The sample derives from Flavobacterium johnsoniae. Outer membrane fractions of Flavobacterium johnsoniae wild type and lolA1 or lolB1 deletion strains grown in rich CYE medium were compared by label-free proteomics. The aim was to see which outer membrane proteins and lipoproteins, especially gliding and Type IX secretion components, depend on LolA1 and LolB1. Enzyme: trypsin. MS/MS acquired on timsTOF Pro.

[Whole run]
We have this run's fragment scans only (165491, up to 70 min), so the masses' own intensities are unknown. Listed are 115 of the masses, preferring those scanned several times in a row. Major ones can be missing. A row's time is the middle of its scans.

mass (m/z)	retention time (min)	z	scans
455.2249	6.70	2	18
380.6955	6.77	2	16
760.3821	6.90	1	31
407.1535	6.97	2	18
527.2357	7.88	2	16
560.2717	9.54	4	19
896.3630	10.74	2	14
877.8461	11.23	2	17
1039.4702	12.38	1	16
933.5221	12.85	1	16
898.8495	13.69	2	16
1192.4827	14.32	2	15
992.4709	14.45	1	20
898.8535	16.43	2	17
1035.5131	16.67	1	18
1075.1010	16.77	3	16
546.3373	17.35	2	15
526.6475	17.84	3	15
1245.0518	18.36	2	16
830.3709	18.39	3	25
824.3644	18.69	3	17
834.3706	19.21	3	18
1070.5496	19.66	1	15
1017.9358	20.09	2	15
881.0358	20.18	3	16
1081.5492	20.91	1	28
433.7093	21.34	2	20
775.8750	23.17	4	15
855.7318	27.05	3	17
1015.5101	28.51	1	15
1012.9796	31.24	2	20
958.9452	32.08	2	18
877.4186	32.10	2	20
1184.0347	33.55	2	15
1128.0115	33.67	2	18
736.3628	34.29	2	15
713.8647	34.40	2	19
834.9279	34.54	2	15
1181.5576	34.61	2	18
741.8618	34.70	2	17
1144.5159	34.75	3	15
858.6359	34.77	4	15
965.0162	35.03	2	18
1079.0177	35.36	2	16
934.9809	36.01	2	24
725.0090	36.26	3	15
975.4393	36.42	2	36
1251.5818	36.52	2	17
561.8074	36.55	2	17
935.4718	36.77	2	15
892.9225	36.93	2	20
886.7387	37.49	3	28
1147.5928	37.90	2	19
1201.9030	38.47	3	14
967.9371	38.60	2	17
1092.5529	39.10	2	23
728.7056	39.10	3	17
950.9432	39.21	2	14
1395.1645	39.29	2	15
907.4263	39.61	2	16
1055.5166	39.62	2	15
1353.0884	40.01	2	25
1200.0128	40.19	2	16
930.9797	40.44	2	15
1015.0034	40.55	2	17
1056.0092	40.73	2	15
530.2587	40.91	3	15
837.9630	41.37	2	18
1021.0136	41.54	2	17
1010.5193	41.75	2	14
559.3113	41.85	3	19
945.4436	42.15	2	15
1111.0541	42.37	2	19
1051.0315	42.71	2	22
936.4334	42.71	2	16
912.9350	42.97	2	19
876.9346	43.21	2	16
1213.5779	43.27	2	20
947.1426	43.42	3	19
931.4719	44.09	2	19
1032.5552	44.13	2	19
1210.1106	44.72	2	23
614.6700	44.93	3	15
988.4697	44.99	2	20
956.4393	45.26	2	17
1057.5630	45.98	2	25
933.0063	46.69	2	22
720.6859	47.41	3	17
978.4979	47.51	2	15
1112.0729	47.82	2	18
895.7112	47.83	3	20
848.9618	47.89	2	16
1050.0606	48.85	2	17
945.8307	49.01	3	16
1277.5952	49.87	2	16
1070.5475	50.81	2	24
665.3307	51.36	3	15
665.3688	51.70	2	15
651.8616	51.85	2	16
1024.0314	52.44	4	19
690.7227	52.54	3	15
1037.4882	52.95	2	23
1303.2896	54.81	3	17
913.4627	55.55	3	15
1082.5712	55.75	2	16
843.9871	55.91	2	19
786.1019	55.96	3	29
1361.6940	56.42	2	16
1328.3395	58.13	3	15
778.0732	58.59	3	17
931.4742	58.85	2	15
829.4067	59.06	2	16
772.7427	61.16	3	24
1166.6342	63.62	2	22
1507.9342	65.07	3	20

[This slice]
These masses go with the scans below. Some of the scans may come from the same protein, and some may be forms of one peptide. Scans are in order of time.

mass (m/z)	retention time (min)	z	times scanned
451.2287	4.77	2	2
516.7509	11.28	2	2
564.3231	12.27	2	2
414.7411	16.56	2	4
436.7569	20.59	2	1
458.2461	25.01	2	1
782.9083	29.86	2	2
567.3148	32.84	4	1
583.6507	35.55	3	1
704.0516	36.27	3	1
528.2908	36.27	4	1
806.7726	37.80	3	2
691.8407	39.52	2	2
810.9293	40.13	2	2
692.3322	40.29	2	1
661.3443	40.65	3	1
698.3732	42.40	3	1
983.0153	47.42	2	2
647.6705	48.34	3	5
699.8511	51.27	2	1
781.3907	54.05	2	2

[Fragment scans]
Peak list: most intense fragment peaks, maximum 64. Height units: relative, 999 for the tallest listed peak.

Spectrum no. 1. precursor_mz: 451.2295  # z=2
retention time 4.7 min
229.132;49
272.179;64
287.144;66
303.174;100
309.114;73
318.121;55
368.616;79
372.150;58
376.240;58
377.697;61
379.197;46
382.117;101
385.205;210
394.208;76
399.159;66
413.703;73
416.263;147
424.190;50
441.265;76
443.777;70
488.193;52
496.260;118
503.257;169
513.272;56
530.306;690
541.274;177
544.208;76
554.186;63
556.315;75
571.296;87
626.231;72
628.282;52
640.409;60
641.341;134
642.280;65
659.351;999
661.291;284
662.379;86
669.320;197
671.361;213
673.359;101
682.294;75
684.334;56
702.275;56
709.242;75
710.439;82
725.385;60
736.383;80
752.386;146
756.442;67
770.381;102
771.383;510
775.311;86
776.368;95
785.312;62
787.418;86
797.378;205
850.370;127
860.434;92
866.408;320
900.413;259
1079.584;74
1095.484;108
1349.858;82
What each peak is: 372.150 [b3+], 385.205 [y6-H2O++], 394.208 [y6++], 416.263 [y3+], 530.306 [y4+], 641.341 [y5-H2O+], 659.351 [y5+], 770.381 [y6-NH3+]
Candidates, best first:
1. NQENQLR [0.99]
From: PAS domain S-box-containing protein (SAMN05444388_105270, A0A1M7BGP5)

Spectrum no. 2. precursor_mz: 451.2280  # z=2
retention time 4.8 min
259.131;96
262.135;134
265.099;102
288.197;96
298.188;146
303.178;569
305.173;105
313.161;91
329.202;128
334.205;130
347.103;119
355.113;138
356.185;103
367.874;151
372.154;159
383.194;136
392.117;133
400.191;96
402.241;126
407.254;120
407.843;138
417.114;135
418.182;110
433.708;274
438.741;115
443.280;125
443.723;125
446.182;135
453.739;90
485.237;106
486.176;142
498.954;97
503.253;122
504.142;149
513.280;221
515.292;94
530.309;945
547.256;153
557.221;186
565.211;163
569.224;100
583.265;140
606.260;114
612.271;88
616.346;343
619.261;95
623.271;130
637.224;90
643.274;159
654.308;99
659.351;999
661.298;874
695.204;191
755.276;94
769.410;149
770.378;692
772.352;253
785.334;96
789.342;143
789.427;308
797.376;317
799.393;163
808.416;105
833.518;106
Same precursor as scan 1 and at about the same time. The peaks in common include scan 1's b3+, y4+ and y5+.
What each peak is: 372.154 [b3+], 485.237 [ENQL internal], 513.280 [y4-NH3+], 530.309 [y4+], 659.351 [y5+], 769.410 [y6-H2O+], 770.378 [y6-NH3+]
Candidates, best first:
1. NQENQLR [0.75]
2. something else [0.25]
From: PAS domain S-box-containing protein (SAMN05444388_105270, A0A1M7BGP5), if the peptide is right

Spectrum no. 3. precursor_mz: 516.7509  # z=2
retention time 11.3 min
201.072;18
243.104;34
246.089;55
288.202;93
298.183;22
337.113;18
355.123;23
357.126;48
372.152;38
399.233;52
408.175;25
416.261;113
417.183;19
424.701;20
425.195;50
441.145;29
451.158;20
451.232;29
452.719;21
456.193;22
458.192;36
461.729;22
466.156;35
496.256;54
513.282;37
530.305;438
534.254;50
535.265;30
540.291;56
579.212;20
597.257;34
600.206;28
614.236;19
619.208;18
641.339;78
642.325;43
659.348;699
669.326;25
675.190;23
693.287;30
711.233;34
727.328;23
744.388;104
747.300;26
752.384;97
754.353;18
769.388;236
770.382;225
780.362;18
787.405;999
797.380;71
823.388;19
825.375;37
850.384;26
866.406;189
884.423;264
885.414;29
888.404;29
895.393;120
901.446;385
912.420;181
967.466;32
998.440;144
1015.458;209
Against scan 1, this peptide measures about 131.04 Da heavier. Recurring here: scan 1's y3+, y4+ and y5+.
What each peak is: 246.089 [b2+], 288.202 [y2+], 357.126 [b3-NH3+], 372.152 [NQE internal], 399.233 [y3-NH3+], 416.261 [y3+], 451.232 [y7++], 513.282 [y4-NH3+], 530.305 [y4+], 600.206 [b5-NH3+], 641.339 [y5-H2O+], 642.325 [y5-NH3+], 659.348 [y5+], 769.388 [y6-H2O+], 770.382 [y6-NH3+], 787.405 [y6+], 884.423 [y7-NH3+], 901.446 [y7+]
Candidates, best first:
1. MNQENQLR [0.99]
From: PAS domain S-box-containing protein (SAMN05444388_105270, A0A1M7BGP5)

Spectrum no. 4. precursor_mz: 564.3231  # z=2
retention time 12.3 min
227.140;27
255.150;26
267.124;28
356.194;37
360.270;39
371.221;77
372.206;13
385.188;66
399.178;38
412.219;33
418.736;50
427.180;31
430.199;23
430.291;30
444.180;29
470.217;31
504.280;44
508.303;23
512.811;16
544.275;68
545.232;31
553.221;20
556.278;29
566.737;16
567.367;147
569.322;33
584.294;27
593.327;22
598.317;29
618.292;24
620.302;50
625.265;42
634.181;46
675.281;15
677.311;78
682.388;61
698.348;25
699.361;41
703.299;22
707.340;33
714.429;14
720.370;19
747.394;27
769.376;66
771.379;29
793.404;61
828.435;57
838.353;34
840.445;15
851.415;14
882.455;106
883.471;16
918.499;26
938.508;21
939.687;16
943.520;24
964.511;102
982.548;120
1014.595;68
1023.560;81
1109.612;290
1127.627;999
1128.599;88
What each peak is: 385.188 [b7++], 567.367 [y5+], 698.348 [b6+], 714.429 [y6+], 769.376 [b7+], 882.455 [b8+], 964.511 [b9-NH3+], 1127.627 [parent+]
Candidates, best first:
1. NGKNFHAIVK [0.90]
From: PAS domain S-box-containing protein (SAMN05444388_105270, A0A1M7BGP5)

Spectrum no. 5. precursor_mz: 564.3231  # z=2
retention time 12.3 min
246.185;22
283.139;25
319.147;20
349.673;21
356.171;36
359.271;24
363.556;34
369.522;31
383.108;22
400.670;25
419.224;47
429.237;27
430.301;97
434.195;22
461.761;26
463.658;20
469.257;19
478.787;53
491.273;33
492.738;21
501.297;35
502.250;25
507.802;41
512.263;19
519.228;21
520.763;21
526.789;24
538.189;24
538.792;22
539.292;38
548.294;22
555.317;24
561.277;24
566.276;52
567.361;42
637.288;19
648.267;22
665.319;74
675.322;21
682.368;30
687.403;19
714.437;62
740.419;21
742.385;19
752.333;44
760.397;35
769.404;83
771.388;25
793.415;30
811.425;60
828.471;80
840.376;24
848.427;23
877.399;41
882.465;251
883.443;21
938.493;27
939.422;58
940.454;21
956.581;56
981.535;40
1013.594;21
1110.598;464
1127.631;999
The same precursor as scan 4 and at about the same time. Shared peaks include scan 4's b8+, y5+ and y6+.
What each peak is: 246.185 [y2+], 283.139 [b3-NH3+], 349.673 [b6++], 356.171 [FHA internal], 359.271 [y3+], 430.301 [y4+], 469.257 [FHAI internal], 478.787 [y8++], 491.273 [b9++], 555.317 [parent-H2O++], 561.277 [b5+], 567.361 [y5+], 714.437 [y6+], 752.333 [b7-NH3+], 828.471 [y7+], 882.465 [b8+], 956.581 [y8+], 981.535 [b9+], 1013.594 [y9+]
Candidates, best first:
1. NGKNFHAIVK [0.99]
From: PAS domain S-box-containing protein (SAMN05444388_105270, A0A1M7BGP5)

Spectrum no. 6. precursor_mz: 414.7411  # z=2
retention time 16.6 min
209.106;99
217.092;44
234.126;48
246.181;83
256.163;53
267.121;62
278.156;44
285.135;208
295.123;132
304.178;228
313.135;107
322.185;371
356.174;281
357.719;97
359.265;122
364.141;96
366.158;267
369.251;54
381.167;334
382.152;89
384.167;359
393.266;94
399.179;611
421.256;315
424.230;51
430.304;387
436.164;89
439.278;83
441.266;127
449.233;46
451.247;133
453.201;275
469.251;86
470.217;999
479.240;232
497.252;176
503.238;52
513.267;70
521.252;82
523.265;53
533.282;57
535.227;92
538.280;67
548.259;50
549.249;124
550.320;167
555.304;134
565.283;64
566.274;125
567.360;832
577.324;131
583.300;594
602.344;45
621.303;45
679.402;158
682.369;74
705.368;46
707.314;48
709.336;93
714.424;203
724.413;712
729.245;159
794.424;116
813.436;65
Relative to scan 4, this peptide measures about 299.16 Da lighter. Shared peaks include scan 4's y5+ and y6+. Moved by the same mass: scan 4's b6+ to 399.179 (b3+ here), b7+ to 470.217 (b4+ here), b8+ to 583.300 (b5+ here).
What each peak is: 234.126 [a2+], 246.181 [y2+], 285.135 [FH internal], 356.174 [FHA internal], 357.719 [y6++], 359.265 [y3+], 381.167 [b3-H2O+], 382.152 [b3-NH3+], 399.179 [b3+], 421.256 [HAIV internal], 430.304 [y4+], 470.217 [b4+], 555.304 [a5+], 565.283 [b5-H2O+], 566.274 [b5-NH3+], 567.360 [y5+], 583.300 [b5+], 682.369 [b6+], 714.424 [y6+]
Candidates, best first:
1. NFHAIVK [0.99]
From: PAS domain S-box-containing protein (SAMN05444388_105270, A0A1M7BGP5)

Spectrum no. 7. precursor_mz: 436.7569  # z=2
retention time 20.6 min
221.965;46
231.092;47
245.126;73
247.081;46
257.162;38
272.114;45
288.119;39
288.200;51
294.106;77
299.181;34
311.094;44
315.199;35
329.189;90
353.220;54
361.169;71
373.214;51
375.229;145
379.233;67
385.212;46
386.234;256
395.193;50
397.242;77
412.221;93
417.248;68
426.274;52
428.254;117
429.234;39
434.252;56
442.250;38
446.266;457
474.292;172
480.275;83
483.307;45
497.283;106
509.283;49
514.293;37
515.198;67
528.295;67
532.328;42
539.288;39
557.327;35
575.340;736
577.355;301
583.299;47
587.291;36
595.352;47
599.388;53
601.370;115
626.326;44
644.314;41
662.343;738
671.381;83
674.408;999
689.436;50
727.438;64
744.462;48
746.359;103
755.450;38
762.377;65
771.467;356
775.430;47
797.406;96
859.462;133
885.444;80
What each peak is: 386.234 [y7++], 397.242 [PVTV internal], 429.234 [TVID internal], 474.292 [y4+], 557.327 [y5-H2O+], 575.340 [y5+], 674.408 [y6+], 771.467 [y7+]
Candidates, best first:
1. TPVTVIDK [0.99]
From: PAS domain S-box-containing protein (SAMN05444388_105270, A0A1M7BGP5)

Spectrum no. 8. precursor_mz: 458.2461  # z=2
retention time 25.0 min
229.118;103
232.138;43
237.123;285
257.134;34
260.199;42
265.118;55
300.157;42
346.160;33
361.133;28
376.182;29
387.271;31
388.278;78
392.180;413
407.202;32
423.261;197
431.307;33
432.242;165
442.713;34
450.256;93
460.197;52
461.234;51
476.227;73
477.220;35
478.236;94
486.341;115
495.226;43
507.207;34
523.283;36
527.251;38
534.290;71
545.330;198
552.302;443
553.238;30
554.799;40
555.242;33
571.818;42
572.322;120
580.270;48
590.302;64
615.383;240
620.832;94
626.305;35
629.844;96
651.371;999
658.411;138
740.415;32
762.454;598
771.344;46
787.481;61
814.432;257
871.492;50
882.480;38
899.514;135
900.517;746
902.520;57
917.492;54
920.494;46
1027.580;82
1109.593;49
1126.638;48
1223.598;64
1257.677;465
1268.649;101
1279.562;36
What each peak is: 237.123 [a2+], 260.199 [y2+], 265.118 [b2+], 392.180 [YVE internal], 423.261 [y3+], 534.290 [y4-H2O+], 552.302 [y4+], 555.242 [YVEY internal], 651.371 [y5+], 814.432 [y6+]
Candidates, best first:
1. TYVEYIK [0.98]
From: PAS domain S-box-containing protein (SAMN05444388_105270, A0A1M7BGP5)
Probably co-isolated: INDKHFEVVIR (3+), giving 387.271 [y3+], 486.341 [y4+], 615.383 [y5+], 762.454 [y6+], 899.514 [y7+]

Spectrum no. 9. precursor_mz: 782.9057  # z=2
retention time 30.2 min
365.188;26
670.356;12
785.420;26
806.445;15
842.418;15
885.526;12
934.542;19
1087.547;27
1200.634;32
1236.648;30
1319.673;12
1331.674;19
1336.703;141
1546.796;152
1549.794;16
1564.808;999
What each peak is: 365.188 [y3+], 806.445 [y7+], 842.418 [b7-H2O+], 934.542 [y8+], 1087.547 [b9+], 1200.634 [b10+], 1319.673 [y11-NH3+], 1331.674 [b11+], 1336.703 [y11+], 1564.808 [parent+]
Candidates, best first:
1. EVTWDKTQVIMSK [0.99]
From: PAS domain S-box-containing protein (SAMN05444388_105270, A0A1M7BGP5)

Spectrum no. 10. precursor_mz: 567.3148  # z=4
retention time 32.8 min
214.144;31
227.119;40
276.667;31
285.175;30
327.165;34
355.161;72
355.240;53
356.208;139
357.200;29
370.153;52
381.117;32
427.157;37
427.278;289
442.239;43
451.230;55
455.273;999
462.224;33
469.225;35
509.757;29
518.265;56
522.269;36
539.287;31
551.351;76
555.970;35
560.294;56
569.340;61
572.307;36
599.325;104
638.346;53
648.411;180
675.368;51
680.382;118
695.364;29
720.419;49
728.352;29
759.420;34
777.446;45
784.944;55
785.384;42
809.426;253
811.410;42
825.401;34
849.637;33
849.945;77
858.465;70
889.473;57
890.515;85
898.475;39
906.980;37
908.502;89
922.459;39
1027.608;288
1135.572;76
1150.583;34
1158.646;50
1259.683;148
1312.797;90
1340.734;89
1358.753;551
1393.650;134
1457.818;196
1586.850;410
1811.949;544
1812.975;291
What each peak is: 276.667 [b5++], 355.161 [PQE internal], 356.208 [b3+], 370.153 [TMH internal], 427.278 [a4+], 455.273 [b4+], 469.225 [VTMH internal], 551.351 [y4+], 572.307 [y14+++], 648.411 [y5+], 680.382 [b6+], 720.419 [y12-H2O++], 777.446 [y6+], 784.944 [y13-H2O++], 809.426 [b7+], 849.945 [b15-NH3++], 858.465 [b15++], 908.502 [b8+], 1027.608 [y8+], 1158.646 [y9+], 1259.683 [y10+], 1340.734 [y11-H2O+], 1358.753 [y11+], 1457.818 [y12+], 1586.850 [y13+], 1811.949 [y15+]
Candidates, best first:
1. RQAVPQEVVTMHIEPLYKK [0.99]
From: PAS domain S-box-containing protein (SAMN05444388_105270, A0A1M7BGP5)

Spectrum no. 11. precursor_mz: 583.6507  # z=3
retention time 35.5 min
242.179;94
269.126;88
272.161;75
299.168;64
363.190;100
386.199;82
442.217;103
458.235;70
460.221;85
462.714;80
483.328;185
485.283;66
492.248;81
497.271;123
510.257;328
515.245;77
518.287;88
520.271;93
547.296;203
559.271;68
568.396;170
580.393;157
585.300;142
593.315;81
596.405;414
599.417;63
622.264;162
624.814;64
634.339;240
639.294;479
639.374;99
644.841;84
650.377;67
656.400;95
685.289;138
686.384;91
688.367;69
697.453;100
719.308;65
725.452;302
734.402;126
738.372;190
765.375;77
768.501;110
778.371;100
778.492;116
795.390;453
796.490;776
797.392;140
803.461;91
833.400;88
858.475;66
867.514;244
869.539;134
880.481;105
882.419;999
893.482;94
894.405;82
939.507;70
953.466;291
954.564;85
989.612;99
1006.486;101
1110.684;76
What each peak is: 363.190 [y3+], 483.328 [b4+], 492.248 [y4-H2O+], 510.257 [y4+], 596.405 [b5+], 622.264 [y5-NH3+], 624.814 [y12-H2O++], 639.294 [y5+], 725.452 [b6+], 738.372 [y6+], 768.501 [a7+], 778.371 [y7-NH3+], 778.492 [b7-H2O+], 795.390 [y7+], 796.490 [b7+], 867.514 [b8+], 882.419 [y8+], 953.466 [y9+], 954.564 [b9+], 1006.486 [y10-H2O+]
Candidates, best first:
1. KLLQIEAASGVEFSEK [0.99]
From: PAS domain S-box-containing protein (SAMN05444388_105270, A0A1M7BGP5)

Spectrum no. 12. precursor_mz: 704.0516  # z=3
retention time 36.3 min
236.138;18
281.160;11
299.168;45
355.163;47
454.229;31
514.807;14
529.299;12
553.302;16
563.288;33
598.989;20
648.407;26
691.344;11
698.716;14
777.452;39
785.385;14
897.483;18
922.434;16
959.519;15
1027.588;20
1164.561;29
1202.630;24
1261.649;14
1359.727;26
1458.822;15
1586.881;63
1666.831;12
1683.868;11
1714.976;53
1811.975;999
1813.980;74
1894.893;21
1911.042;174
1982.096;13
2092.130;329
Relative to scan 10, this peptide measures about 156.10 Da lighter. Shared peaks include scan 10's y5+, y6+, y8+, y13+ and y15+. Shifted by that mass: that scan's b4+ to 299.168 (b3+ here).
What each peak is: 281.160 [b3-H2O+], 299.168 [b3+], 355.163 [PQE internal], 454.229 [VPQE internal], 553.302 [PQEVV internal], 648.407 [y5+], 777.452 [y6+], 897.483 [y15-H2O++], 1027.588 [y8+], 1586.881 [y13+], 1811.975 [y15+], 1911.042 [y16+], 1982.096 [y17+]
Candidates, best first:
1. QAVPQEVVTMHIEPLYKK [0.90]
From: PAS domain S-box-containing protein (SAMN05444388_105270, A0A1M7BGP5)

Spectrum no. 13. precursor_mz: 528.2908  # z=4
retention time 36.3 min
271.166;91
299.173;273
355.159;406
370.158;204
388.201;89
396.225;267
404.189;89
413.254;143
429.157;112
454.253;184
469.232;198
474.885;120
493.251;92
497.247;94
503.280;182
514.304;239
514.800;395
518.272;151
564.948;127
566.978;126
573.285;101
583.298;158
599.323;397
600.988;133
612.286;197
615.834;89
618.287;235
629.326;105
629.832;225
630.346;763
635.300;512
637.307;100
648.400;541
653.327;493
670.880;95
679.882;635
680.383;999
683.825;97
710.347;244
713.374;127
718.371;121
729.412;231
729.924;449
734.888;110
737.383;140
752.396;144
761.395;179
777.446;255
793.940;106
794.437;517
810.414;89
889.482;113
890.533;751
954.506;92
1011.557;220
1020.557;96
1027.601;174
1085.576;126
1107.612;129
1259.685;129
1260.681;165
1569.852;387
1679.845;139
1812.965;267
Same neutral mass as scan 12, at another charge and at about the same time. Shared peaks include that scan's b3+, y5+, y6+ and y8+.
What each peak is: 299.173 [b3+], 370.158 [TMH internal], 396.225 [b4+], 514.304 [y8++], 630.346 [y10++], 648.400 [y5+], 653.327 [b6+], 670.880 [y11-H2O++], 679.882 [y11++], 680.383 [y11++ 13C], 729.412 [y12++], 752.396 [b7+], 777.446 [y6+], 793.940 [y13++], 890.533 [y7+], 1027.601 [y8+], 1259.685 [y10+], 1260.681 [y10+ 13C], 1569.852 [y13-NH3+]
Candidates, best first:
1. QAVPQEVVTMHIEPLYKK [0.99]
From: PAS domain S-box-containing protein (SAMN05444388_105270, A0A1M7BGP5)

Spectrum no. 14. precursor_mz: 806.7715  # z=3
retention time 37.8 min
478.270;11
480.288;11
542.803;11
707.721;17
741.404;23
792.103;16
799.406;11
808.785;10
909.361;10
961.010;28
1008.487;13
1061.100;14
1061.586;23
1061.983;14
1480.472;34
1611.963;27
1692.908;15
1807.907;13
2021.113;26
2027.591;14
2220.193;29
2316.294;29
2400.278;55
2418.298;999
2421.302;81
What each peak is: 478.270 [y4+], 480.288 [b5-H2O+], 961.010 [y16++], 1692.908 [y14+], 1807.907 [y15+], 2220.193 [y19+], 2418.298 [parent+]
Candidates, best first:
1. TPVTVIDKEVTWDKTQVIMSK [0.90]
From: PAS domain S-box-containing protein (SAMN05444388_105270, A0A1M7BGP5)

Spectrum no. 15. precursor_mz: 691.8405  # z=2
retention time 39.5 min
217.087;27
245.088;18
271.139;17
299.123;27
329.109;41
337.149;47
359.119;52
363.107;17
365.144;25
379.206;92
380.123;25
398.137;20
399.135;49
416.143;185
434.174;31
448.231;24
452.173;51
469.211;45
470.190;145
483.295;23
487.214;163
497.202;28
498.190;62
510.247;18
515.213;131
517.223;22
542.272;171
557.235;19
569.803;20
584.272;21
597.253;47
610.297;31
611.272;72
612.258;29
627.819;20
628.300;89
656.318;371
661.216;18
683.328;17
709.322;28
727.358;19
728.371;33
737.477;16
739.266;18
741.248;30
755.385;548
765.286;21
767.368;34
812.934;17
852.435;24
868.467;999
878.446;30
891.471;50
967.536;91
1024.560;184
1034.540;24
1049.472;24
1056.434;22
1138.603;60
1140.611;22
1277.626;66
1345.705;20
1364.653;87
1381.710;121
What each peak is: 271.139 [NGV internal], 359.119 [b3+], 379.206 [y3+], 398.137 [b4-H2O+], 416.143 [b4+], 487.214 [a5+], 497.202 [b5-H2O+], 498.190 [b5-NH3+], 515.213 [b5+], 542.272 [y4+], 569.803 [y10++], 611.272 [b6-NH3+], 628.300 [b6+], 656.318 [y5+], 683.328 [parent-NH3++], 727.358 [b7+], 755.385 [y6+], 868.467 [y7+], 967.536 [y8+], 1024.560 [y9+], 1138.603 [y10+]
Candidates, best first:
1. DENGVIVNYFGR [0.99]
From: PAS domain S-box-containing protein (SAMN05444388_105270, A0A1M7BGP5)

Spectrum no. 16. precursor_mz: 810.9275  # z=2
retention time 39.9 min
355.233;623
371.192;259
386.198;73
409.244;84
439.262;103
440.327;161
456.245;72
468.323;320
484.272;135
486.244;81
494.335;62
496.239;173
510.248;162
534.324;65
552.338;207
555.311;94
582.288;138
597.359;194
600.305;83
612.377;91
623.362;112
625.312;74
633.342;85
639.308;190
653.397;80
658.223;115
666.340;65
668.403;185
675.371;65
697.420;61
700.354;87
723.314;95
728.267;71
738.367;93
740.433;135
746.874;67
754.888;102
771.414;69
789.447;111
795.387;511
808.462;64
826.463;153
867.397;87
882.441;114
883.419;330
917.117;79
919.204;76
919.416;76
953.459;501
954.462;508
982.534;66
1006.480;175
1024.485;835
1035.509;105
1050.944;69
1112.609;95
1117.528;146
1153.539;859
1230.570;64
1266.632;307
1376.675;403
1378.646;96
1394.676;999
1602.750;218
Compared with scan 11, the neutral mass is about 128.09 Da lighter. Shared peaks include scan 11's y4+, y5+, y6+, y7+ and y9+. Shifted by that mass: scan 11's b4+ to 355.233 (b3+ here), b5+ to 468.323 (b4+ here), b6+ to 597.359 (b5+ here), b7+ to 668.403 (b6+ here), b9+ to 826.463 (b8+ here).
What each peak is: 355.233 [b3+], 371.192 [QIE internal], 468.323 [b4+], 510.248 [y4+], 597.359 [b5+], 625.312 [y12-NH3++], 639.308 [y5+], 668.403 [b6+], 738.367 [y6+], 795.387 [y7+], 808.462 [b8-H2O+], 826.463 [b8+], 953.459 [y9+], 954.462 [y9+ 13C], 1006.480 [y10-H2O+], 1024.485 [y10+], 1153.539 [y11+], 1266.632 [y12+], 1376.675 [y13-H2O+], 1394.676 [y13+]
Candidates, best first:
1. LLQIEAASGVEFSEK [0.99]
From: PAS domain S-box-containing protein (SAMN05444388_105270, A0A1M7BGP5)

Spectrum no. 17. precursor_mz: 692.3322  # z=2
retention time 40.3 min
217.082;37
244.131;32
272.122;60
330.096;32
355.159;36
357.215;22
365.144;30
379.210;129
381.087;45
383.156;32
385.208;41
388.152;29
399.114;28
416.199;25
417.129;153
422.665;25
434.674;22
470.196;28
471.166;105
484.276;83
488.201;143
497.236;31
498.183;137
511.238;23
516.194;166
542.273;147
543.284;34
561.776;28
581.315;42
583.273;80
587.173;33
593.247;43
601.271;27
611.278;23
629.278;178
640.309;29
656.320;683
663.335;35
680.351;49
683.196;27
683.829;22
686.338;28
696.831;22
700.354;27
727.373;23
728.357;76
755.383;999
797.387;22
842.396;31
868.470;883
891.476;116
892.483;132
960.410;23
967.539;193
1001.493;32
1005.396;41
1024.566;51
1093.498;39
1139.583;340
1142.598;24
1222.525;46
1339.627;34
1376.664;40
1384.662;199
Against scan 15, this peptide measures about 0.98 Da heavier. The peaks in common include that scan's y3+, y4+, y5+, y6+, y7+, y8+ and y9+. Moved by the same mass: scan 15's b4+ to 417.129, b5+ to 516.194, b6+ to 629.278, b7+ to 728.357, y10+ to 1139.583.
What each peak is: 217.082 [a2+], 379.210 [y3+], 385.208 [N(deam)GVI internal], 399.114 [b4-H2O+], 417.129 [b4+], 484.276 [y8++], 488.201 [a5+], 498.183 [b5-H2O+], 516.194 [b5+], 542.273 [y4+], 561.776 [y10-NH3++], 611.278 [b6-H2O+], 629.278 [b6+], 656.320 [y5+], 683.829 [parent-NH3++], 700.354 [a7+], 728.357 [b7+], 755.383 [y6+], 842.396 [b8+], 868.470 [y7+], 967.539 [y8+], 1024.566 [y9+], 1139.583 [y10+]
Candidates, best first:
1. DEN(deam)GVIVNYFGR [0.99]
From: PAS domain S-box-containing protein (SAMN05444388_105270, A0A1M7BGP5)

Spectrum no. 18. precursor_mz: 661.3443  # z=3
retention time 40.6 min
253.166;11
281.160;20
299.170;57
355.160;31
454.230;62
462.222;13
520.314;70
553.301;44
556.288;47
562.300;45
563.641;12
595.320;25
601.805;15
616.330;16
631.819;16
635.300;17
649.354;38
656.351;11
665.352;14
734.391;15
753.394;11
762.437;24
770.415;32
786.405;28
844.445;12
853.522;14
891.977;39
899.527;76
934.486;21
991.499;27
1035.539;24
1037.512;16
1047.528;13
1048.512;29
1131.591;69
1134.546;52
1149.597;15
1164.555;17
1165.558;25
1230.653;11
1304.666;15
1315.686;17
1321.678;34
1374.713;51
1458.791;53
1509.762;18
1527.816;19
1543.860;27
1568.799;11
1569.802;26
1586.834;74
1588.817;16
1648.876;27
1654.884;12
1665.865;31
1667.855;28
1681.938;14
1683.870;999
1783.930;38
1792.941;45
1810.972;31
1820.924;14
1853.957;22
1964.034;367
Relative to scan 12, the neutral mass is about 128.12 Da lighter. The peaks in common include that scan's b3+. Shifted by that mass: that scan's y15+ to 1683.870 (y14+ here), y17+ to 1853.957 (y16+ here).
What each peak is: 281.160 [b3-H2O+], 299.170 [b3+], 355.160 [PQE internal], 454.230 [VPQE internal], 520.314 [y4+], 553.301 [PQEVV internal], 601.805 [b11-H2O++], 649.354 [y5+], 656.351 [y11-H2O++], 734.391 [b7-H2O+], 762.437 [y6+], 891.977 [y15++], 934.486 [b9-H2O+], 1131.591 [y9+], 1230.653 [y10+], 1315.686 [b12-H2O+], 1568.799 [y13-H2O+], 1569.802 [y13-NH3+], 1586.834 [y13+], 1654.884 [b15-H2O+], 1665.865 [y14-H2O+], 1683.870 [y14+], 1853.957 [y16+]
Candidates, best first:
1. QAVPQEVVTMHIEPLYK [0.90]
From: PAS domain S-box-containing protein (SAMN05444388_105270, A0A1M7BGP5)

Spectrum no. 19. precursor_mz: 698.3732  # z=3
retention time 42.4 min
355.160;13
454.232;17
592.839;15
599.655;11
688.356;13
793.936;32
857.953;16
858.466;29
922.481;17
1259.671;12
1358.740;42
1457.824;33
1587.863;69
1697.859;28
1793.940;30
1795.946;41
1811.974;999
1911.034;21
Relative to scan 10, this peptide measures about 173.13 Da lighter. The peaks in common include that scan's y10+, y11+, y12+ and y15+.
What each peak is: 355.160 [PQE internal], 793.936 [y13++], 857.953 [y14++], 1259.671 [y10+], 1358.740 [y11+], 1457.824 [y12+], 1793.940 [y15-H2O+], 1811.974 [y15+], 1911.034 [y16+]
Candidates, best first:
1. (pyro)-QAVPQEVVTMHIEPLYKK [0.90]
From: PAS domain S-box-containing protein (SAMN05444388_105270, A0A1M7BGP5)

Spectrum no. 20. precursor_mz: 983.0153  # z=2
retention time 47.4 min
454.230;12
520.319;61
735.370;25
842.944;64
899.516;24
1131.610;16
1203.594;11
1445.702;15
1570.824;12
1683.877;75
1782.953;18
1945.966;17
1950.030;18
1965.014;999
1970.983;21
What each peak is: 520.319 [y4+], 735.370 [b7+], 899.516 [y7+], 1203.594 [b11+], 1445.702 [b13+], 1683.877 [y14+], 1782.953 [y15+], 1965.014 [parent+]
Candidates, best first:
1. (pyro)-QAVPQEVVTMHIEPLYK [0.90]
From: PAS domain S-box-containing protein (SAMN05444388_105270, A0A1M7BGP5)

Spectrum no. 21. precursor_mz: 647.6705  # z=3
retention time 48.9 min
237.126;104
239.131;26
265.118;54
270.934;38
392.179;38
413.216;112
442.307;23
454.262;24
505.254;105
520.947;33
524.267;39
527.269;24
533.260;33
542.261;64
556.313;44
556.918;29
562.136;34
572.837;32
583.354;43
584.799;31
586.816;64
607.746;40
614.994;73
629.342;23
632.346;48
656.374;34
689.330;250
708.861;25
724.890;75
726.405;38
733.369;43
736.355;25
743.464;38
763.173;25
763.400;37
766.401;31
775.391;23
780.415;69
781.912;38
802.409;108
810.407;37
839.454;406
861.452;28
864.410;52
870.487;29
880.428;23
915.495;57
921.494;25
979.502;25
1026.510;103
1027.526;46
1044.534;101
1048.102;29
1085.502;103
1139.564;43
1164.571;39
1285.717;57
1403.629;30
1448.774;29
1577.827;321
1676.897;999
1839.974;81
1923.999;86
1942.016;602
Relative to scan 8, this peptide measures about 1025.51 Da heavier. Recurring here: scan 8's b2+. Moved by the same mass: scan 8's y2+ to 1285.717 (y10+ here), y3+ to 1448.774 (y11+ here), y4+ to 1577.827 (y12+ here), y5+ to 1676.897 (y13+ here), y6+ to 1839.974 (y14+ here).
What each peak is: 237.126 [a2+], 265.118 [b2+], 392.179 [YVE internal], 413.216 [y3+], 505.254 [b8-NH3++], 542.261 [y4+], 586.816 [y9++], 689.330 [y5+], 724.890 [y11++], 780.415 [y12-H2O++], 802.409 [y6+], 880.428 [b7-NH3+], 915.495 [y7+], 1026.510 [b8+], 1027.526 [y8-NH3+], 1044.534 [y8+], 1285.717 [y10+], 1448.774 [y11+], 1577.827 [y12+], 1676.897 [y13+], 1839.974 [y14+]
Candidates, best first:
1. TYVEYIKELIFEHEK [0.99]
From: PAS domain S-box-containing protein (SAMN05444388_105270, A0A1M7BGP5)

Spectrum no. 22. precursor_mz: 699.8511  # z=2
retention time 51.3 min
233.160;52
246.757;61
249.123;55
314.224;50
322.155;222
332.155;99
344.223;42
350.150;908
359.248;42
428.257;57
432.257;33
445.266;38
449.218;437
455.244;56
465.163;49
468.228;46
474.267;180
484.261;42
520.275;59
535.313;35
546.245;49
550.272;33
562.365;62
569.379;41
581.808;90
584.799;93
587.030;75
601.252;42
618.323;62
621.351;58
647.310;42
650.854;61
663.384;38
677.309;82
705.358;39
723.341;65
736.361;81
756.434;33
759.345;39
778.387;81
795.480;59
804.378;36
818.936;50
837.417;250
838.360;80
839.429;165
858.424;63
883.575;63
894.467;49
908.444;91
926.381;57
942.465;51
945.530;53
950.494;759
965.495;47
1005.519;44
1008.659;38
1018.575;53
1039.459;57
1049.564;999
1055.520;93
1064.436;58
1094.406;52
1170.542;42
What each peak is: 322.155 [a2+], 350.150 [b2+], 449.218 [b3+], 474.267 [y4+], 618.323 [y10++], 736.361 [y6+], 837.417 [y7+], 950.494 [y8+], 1049.564 [y9+]
Candidates, best first:
1. YWVITDFDIAR [0.99]
From: PAS domain S-box-containing protein (SAMN05444388_105270, A0A1M7BGP5)

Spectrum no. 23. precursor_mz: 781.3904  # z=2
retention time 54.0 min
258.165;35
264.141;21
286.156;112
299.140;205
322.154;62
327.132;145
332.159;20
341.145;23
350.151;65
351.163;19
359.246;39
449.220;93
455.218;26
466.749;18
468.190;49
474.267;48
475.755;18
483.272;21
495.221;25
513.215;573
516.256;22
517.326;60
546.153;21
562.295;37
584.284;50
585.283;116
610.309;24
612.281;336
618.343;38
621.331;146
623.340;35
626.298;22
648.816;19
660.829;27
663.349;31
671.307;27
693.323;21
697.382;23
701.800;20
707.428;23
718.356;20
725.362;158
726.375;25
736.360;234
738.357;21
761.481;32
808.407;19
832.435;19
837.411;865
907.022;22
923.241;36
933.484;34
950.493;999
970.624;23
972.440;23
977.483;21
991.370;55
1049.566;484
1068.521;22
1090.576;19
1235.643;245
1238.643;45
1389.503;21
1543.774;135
Against scan 22, the neutral mass is about 163.08 Da heavier. Recurring here: that scan's y4+, y6+, y7+, y8+ and y9+.
What each peak is: 286.156 [WV internal], 299.140 [a2+], 322.154 [YW-CO internal], 327.132 [b2+], 350.151 [YW internal], 359.246 [y3+], 449.220 [YWV internal], 466.749 [y8-H2O++], 474.267 [y4+], 475.755 [y8++], 513.215 [b3+], 584.284 [a4+], 612.281 [b4+], 621.331 [y5+], 718.356 [y6-H2O+], 725.362 [b5+], 736.360 [y6+], 808.407 [b6-H2O+], 837.411 [y7+], 933.484 [y8-NH3+], 950.493 [y8+], 1049.566 [y9+], 1235.643 [y10+]
Candidates, best first:
1. YYWVITDFDIAR [0.99]
From: PAS domain S-box-containing protein (SAMN05444388_105270, A0A1M7BGP5)

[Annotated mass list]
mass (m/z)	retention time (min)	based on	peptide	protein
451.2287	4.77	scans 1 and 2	NQENQLR	PAS domain S-box-containing protein (A0A1M7BGP5)
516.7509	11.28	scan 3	MNQENQLR	PAS domain S-box-containing protein (A0A1M7BGP5)
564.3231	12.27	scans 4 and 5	NGKNFHAIVK	PAS domain S-box-containing protein (A0A1M7BGP5)
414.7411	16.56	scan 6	NFHAIVK	PAS domain S-box-containing protein (A0A1M7BGP5)
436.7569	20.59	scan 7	TPVTVIDK	PAS domain S-box-containing protein (A0A1M7BGP5)
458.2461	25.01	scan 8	TYVEYIK	PAS domain S-box-containing protein (A0A1M7BGP5)
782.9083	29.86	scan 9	EVTWDKTQVIMSK	PAS domain S-box-containing protein (A0A1M7BGP5)
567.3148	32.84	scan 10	RQAVPQEVVTMHIEPLYKK	PAS domain S-box-containing protein (A0A1M7BGP5)
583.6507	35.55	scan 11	KLLQIEAASGVEFSEK	PAS domain S-box-containing protein (A0A1M7BGP5)
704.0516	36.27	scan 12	QAVPQEVVTMHIEPLYKK	PAS domain S-box-containing protein (A0A1M7BGP5)
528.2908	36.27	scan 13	QAVPQEVVTMHIEPLYKK	PAS domain S-box-containing protein (A0A1M7BGP5)
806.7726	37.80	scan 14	TPVTVIDKEVTWDKTQVIMSK	PAS domain S-box-containing protein (A0A1M7BGP5)
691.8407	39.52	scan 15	DENGVIVNYFGR	PAS domain S-box-containing protein (A0A1M7BGP5)
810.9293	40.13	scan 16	LLQIEAASGVEFSEK	PAS domain S-box-containing protein (A0A1M7BGP5)
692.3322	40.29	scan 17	DEN(deam)GVIVNYFGR	PAS domain S-box-containing protein (A0A1M7BGP5)
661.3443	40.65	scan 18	QAVPQEVVTMHIEPLYK	PAS domain S-box-containing protein (A0A1M7BGP5)
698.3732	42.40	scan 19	(pyro)-QAVPQEVVTMHIEPLYKK	PAS domain S-box-containing protein (A0A1M7BGP5)
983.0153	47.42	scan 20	(pyro)-QAVPQEVVTMHIEPLYK	PAS domain S-box-containing protein (A0A1M7BGP5)
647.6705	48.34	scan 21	TYVEYIKELIFEHEK	PAS domain S-box-containing protein (A0A1M7BGP5)
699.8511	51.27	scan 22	YWVITDFDIAR	PAS domain S-box-containing protein (A0A1M7BGP5)
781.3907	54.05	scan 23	YYWVITDFDIAR	PAS domain S-box-containing protein (A0A1M7BGP5)

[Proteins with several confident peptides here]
- Scans 1, 3, 4, 5, 6, 7, 8, 9, 10, 11, 12, 13, 14, 15, 16, 17, 18, 19, 20, 21, 22 and 23: 17 peptides of PAS domain S-box-containing protein (SAMN05444388_105270, A0A1M7BGP5). These scans cover residues 1-29, 81-90, 98-155 and 167-181 of its 208 residues. Scan 2 may belong here too.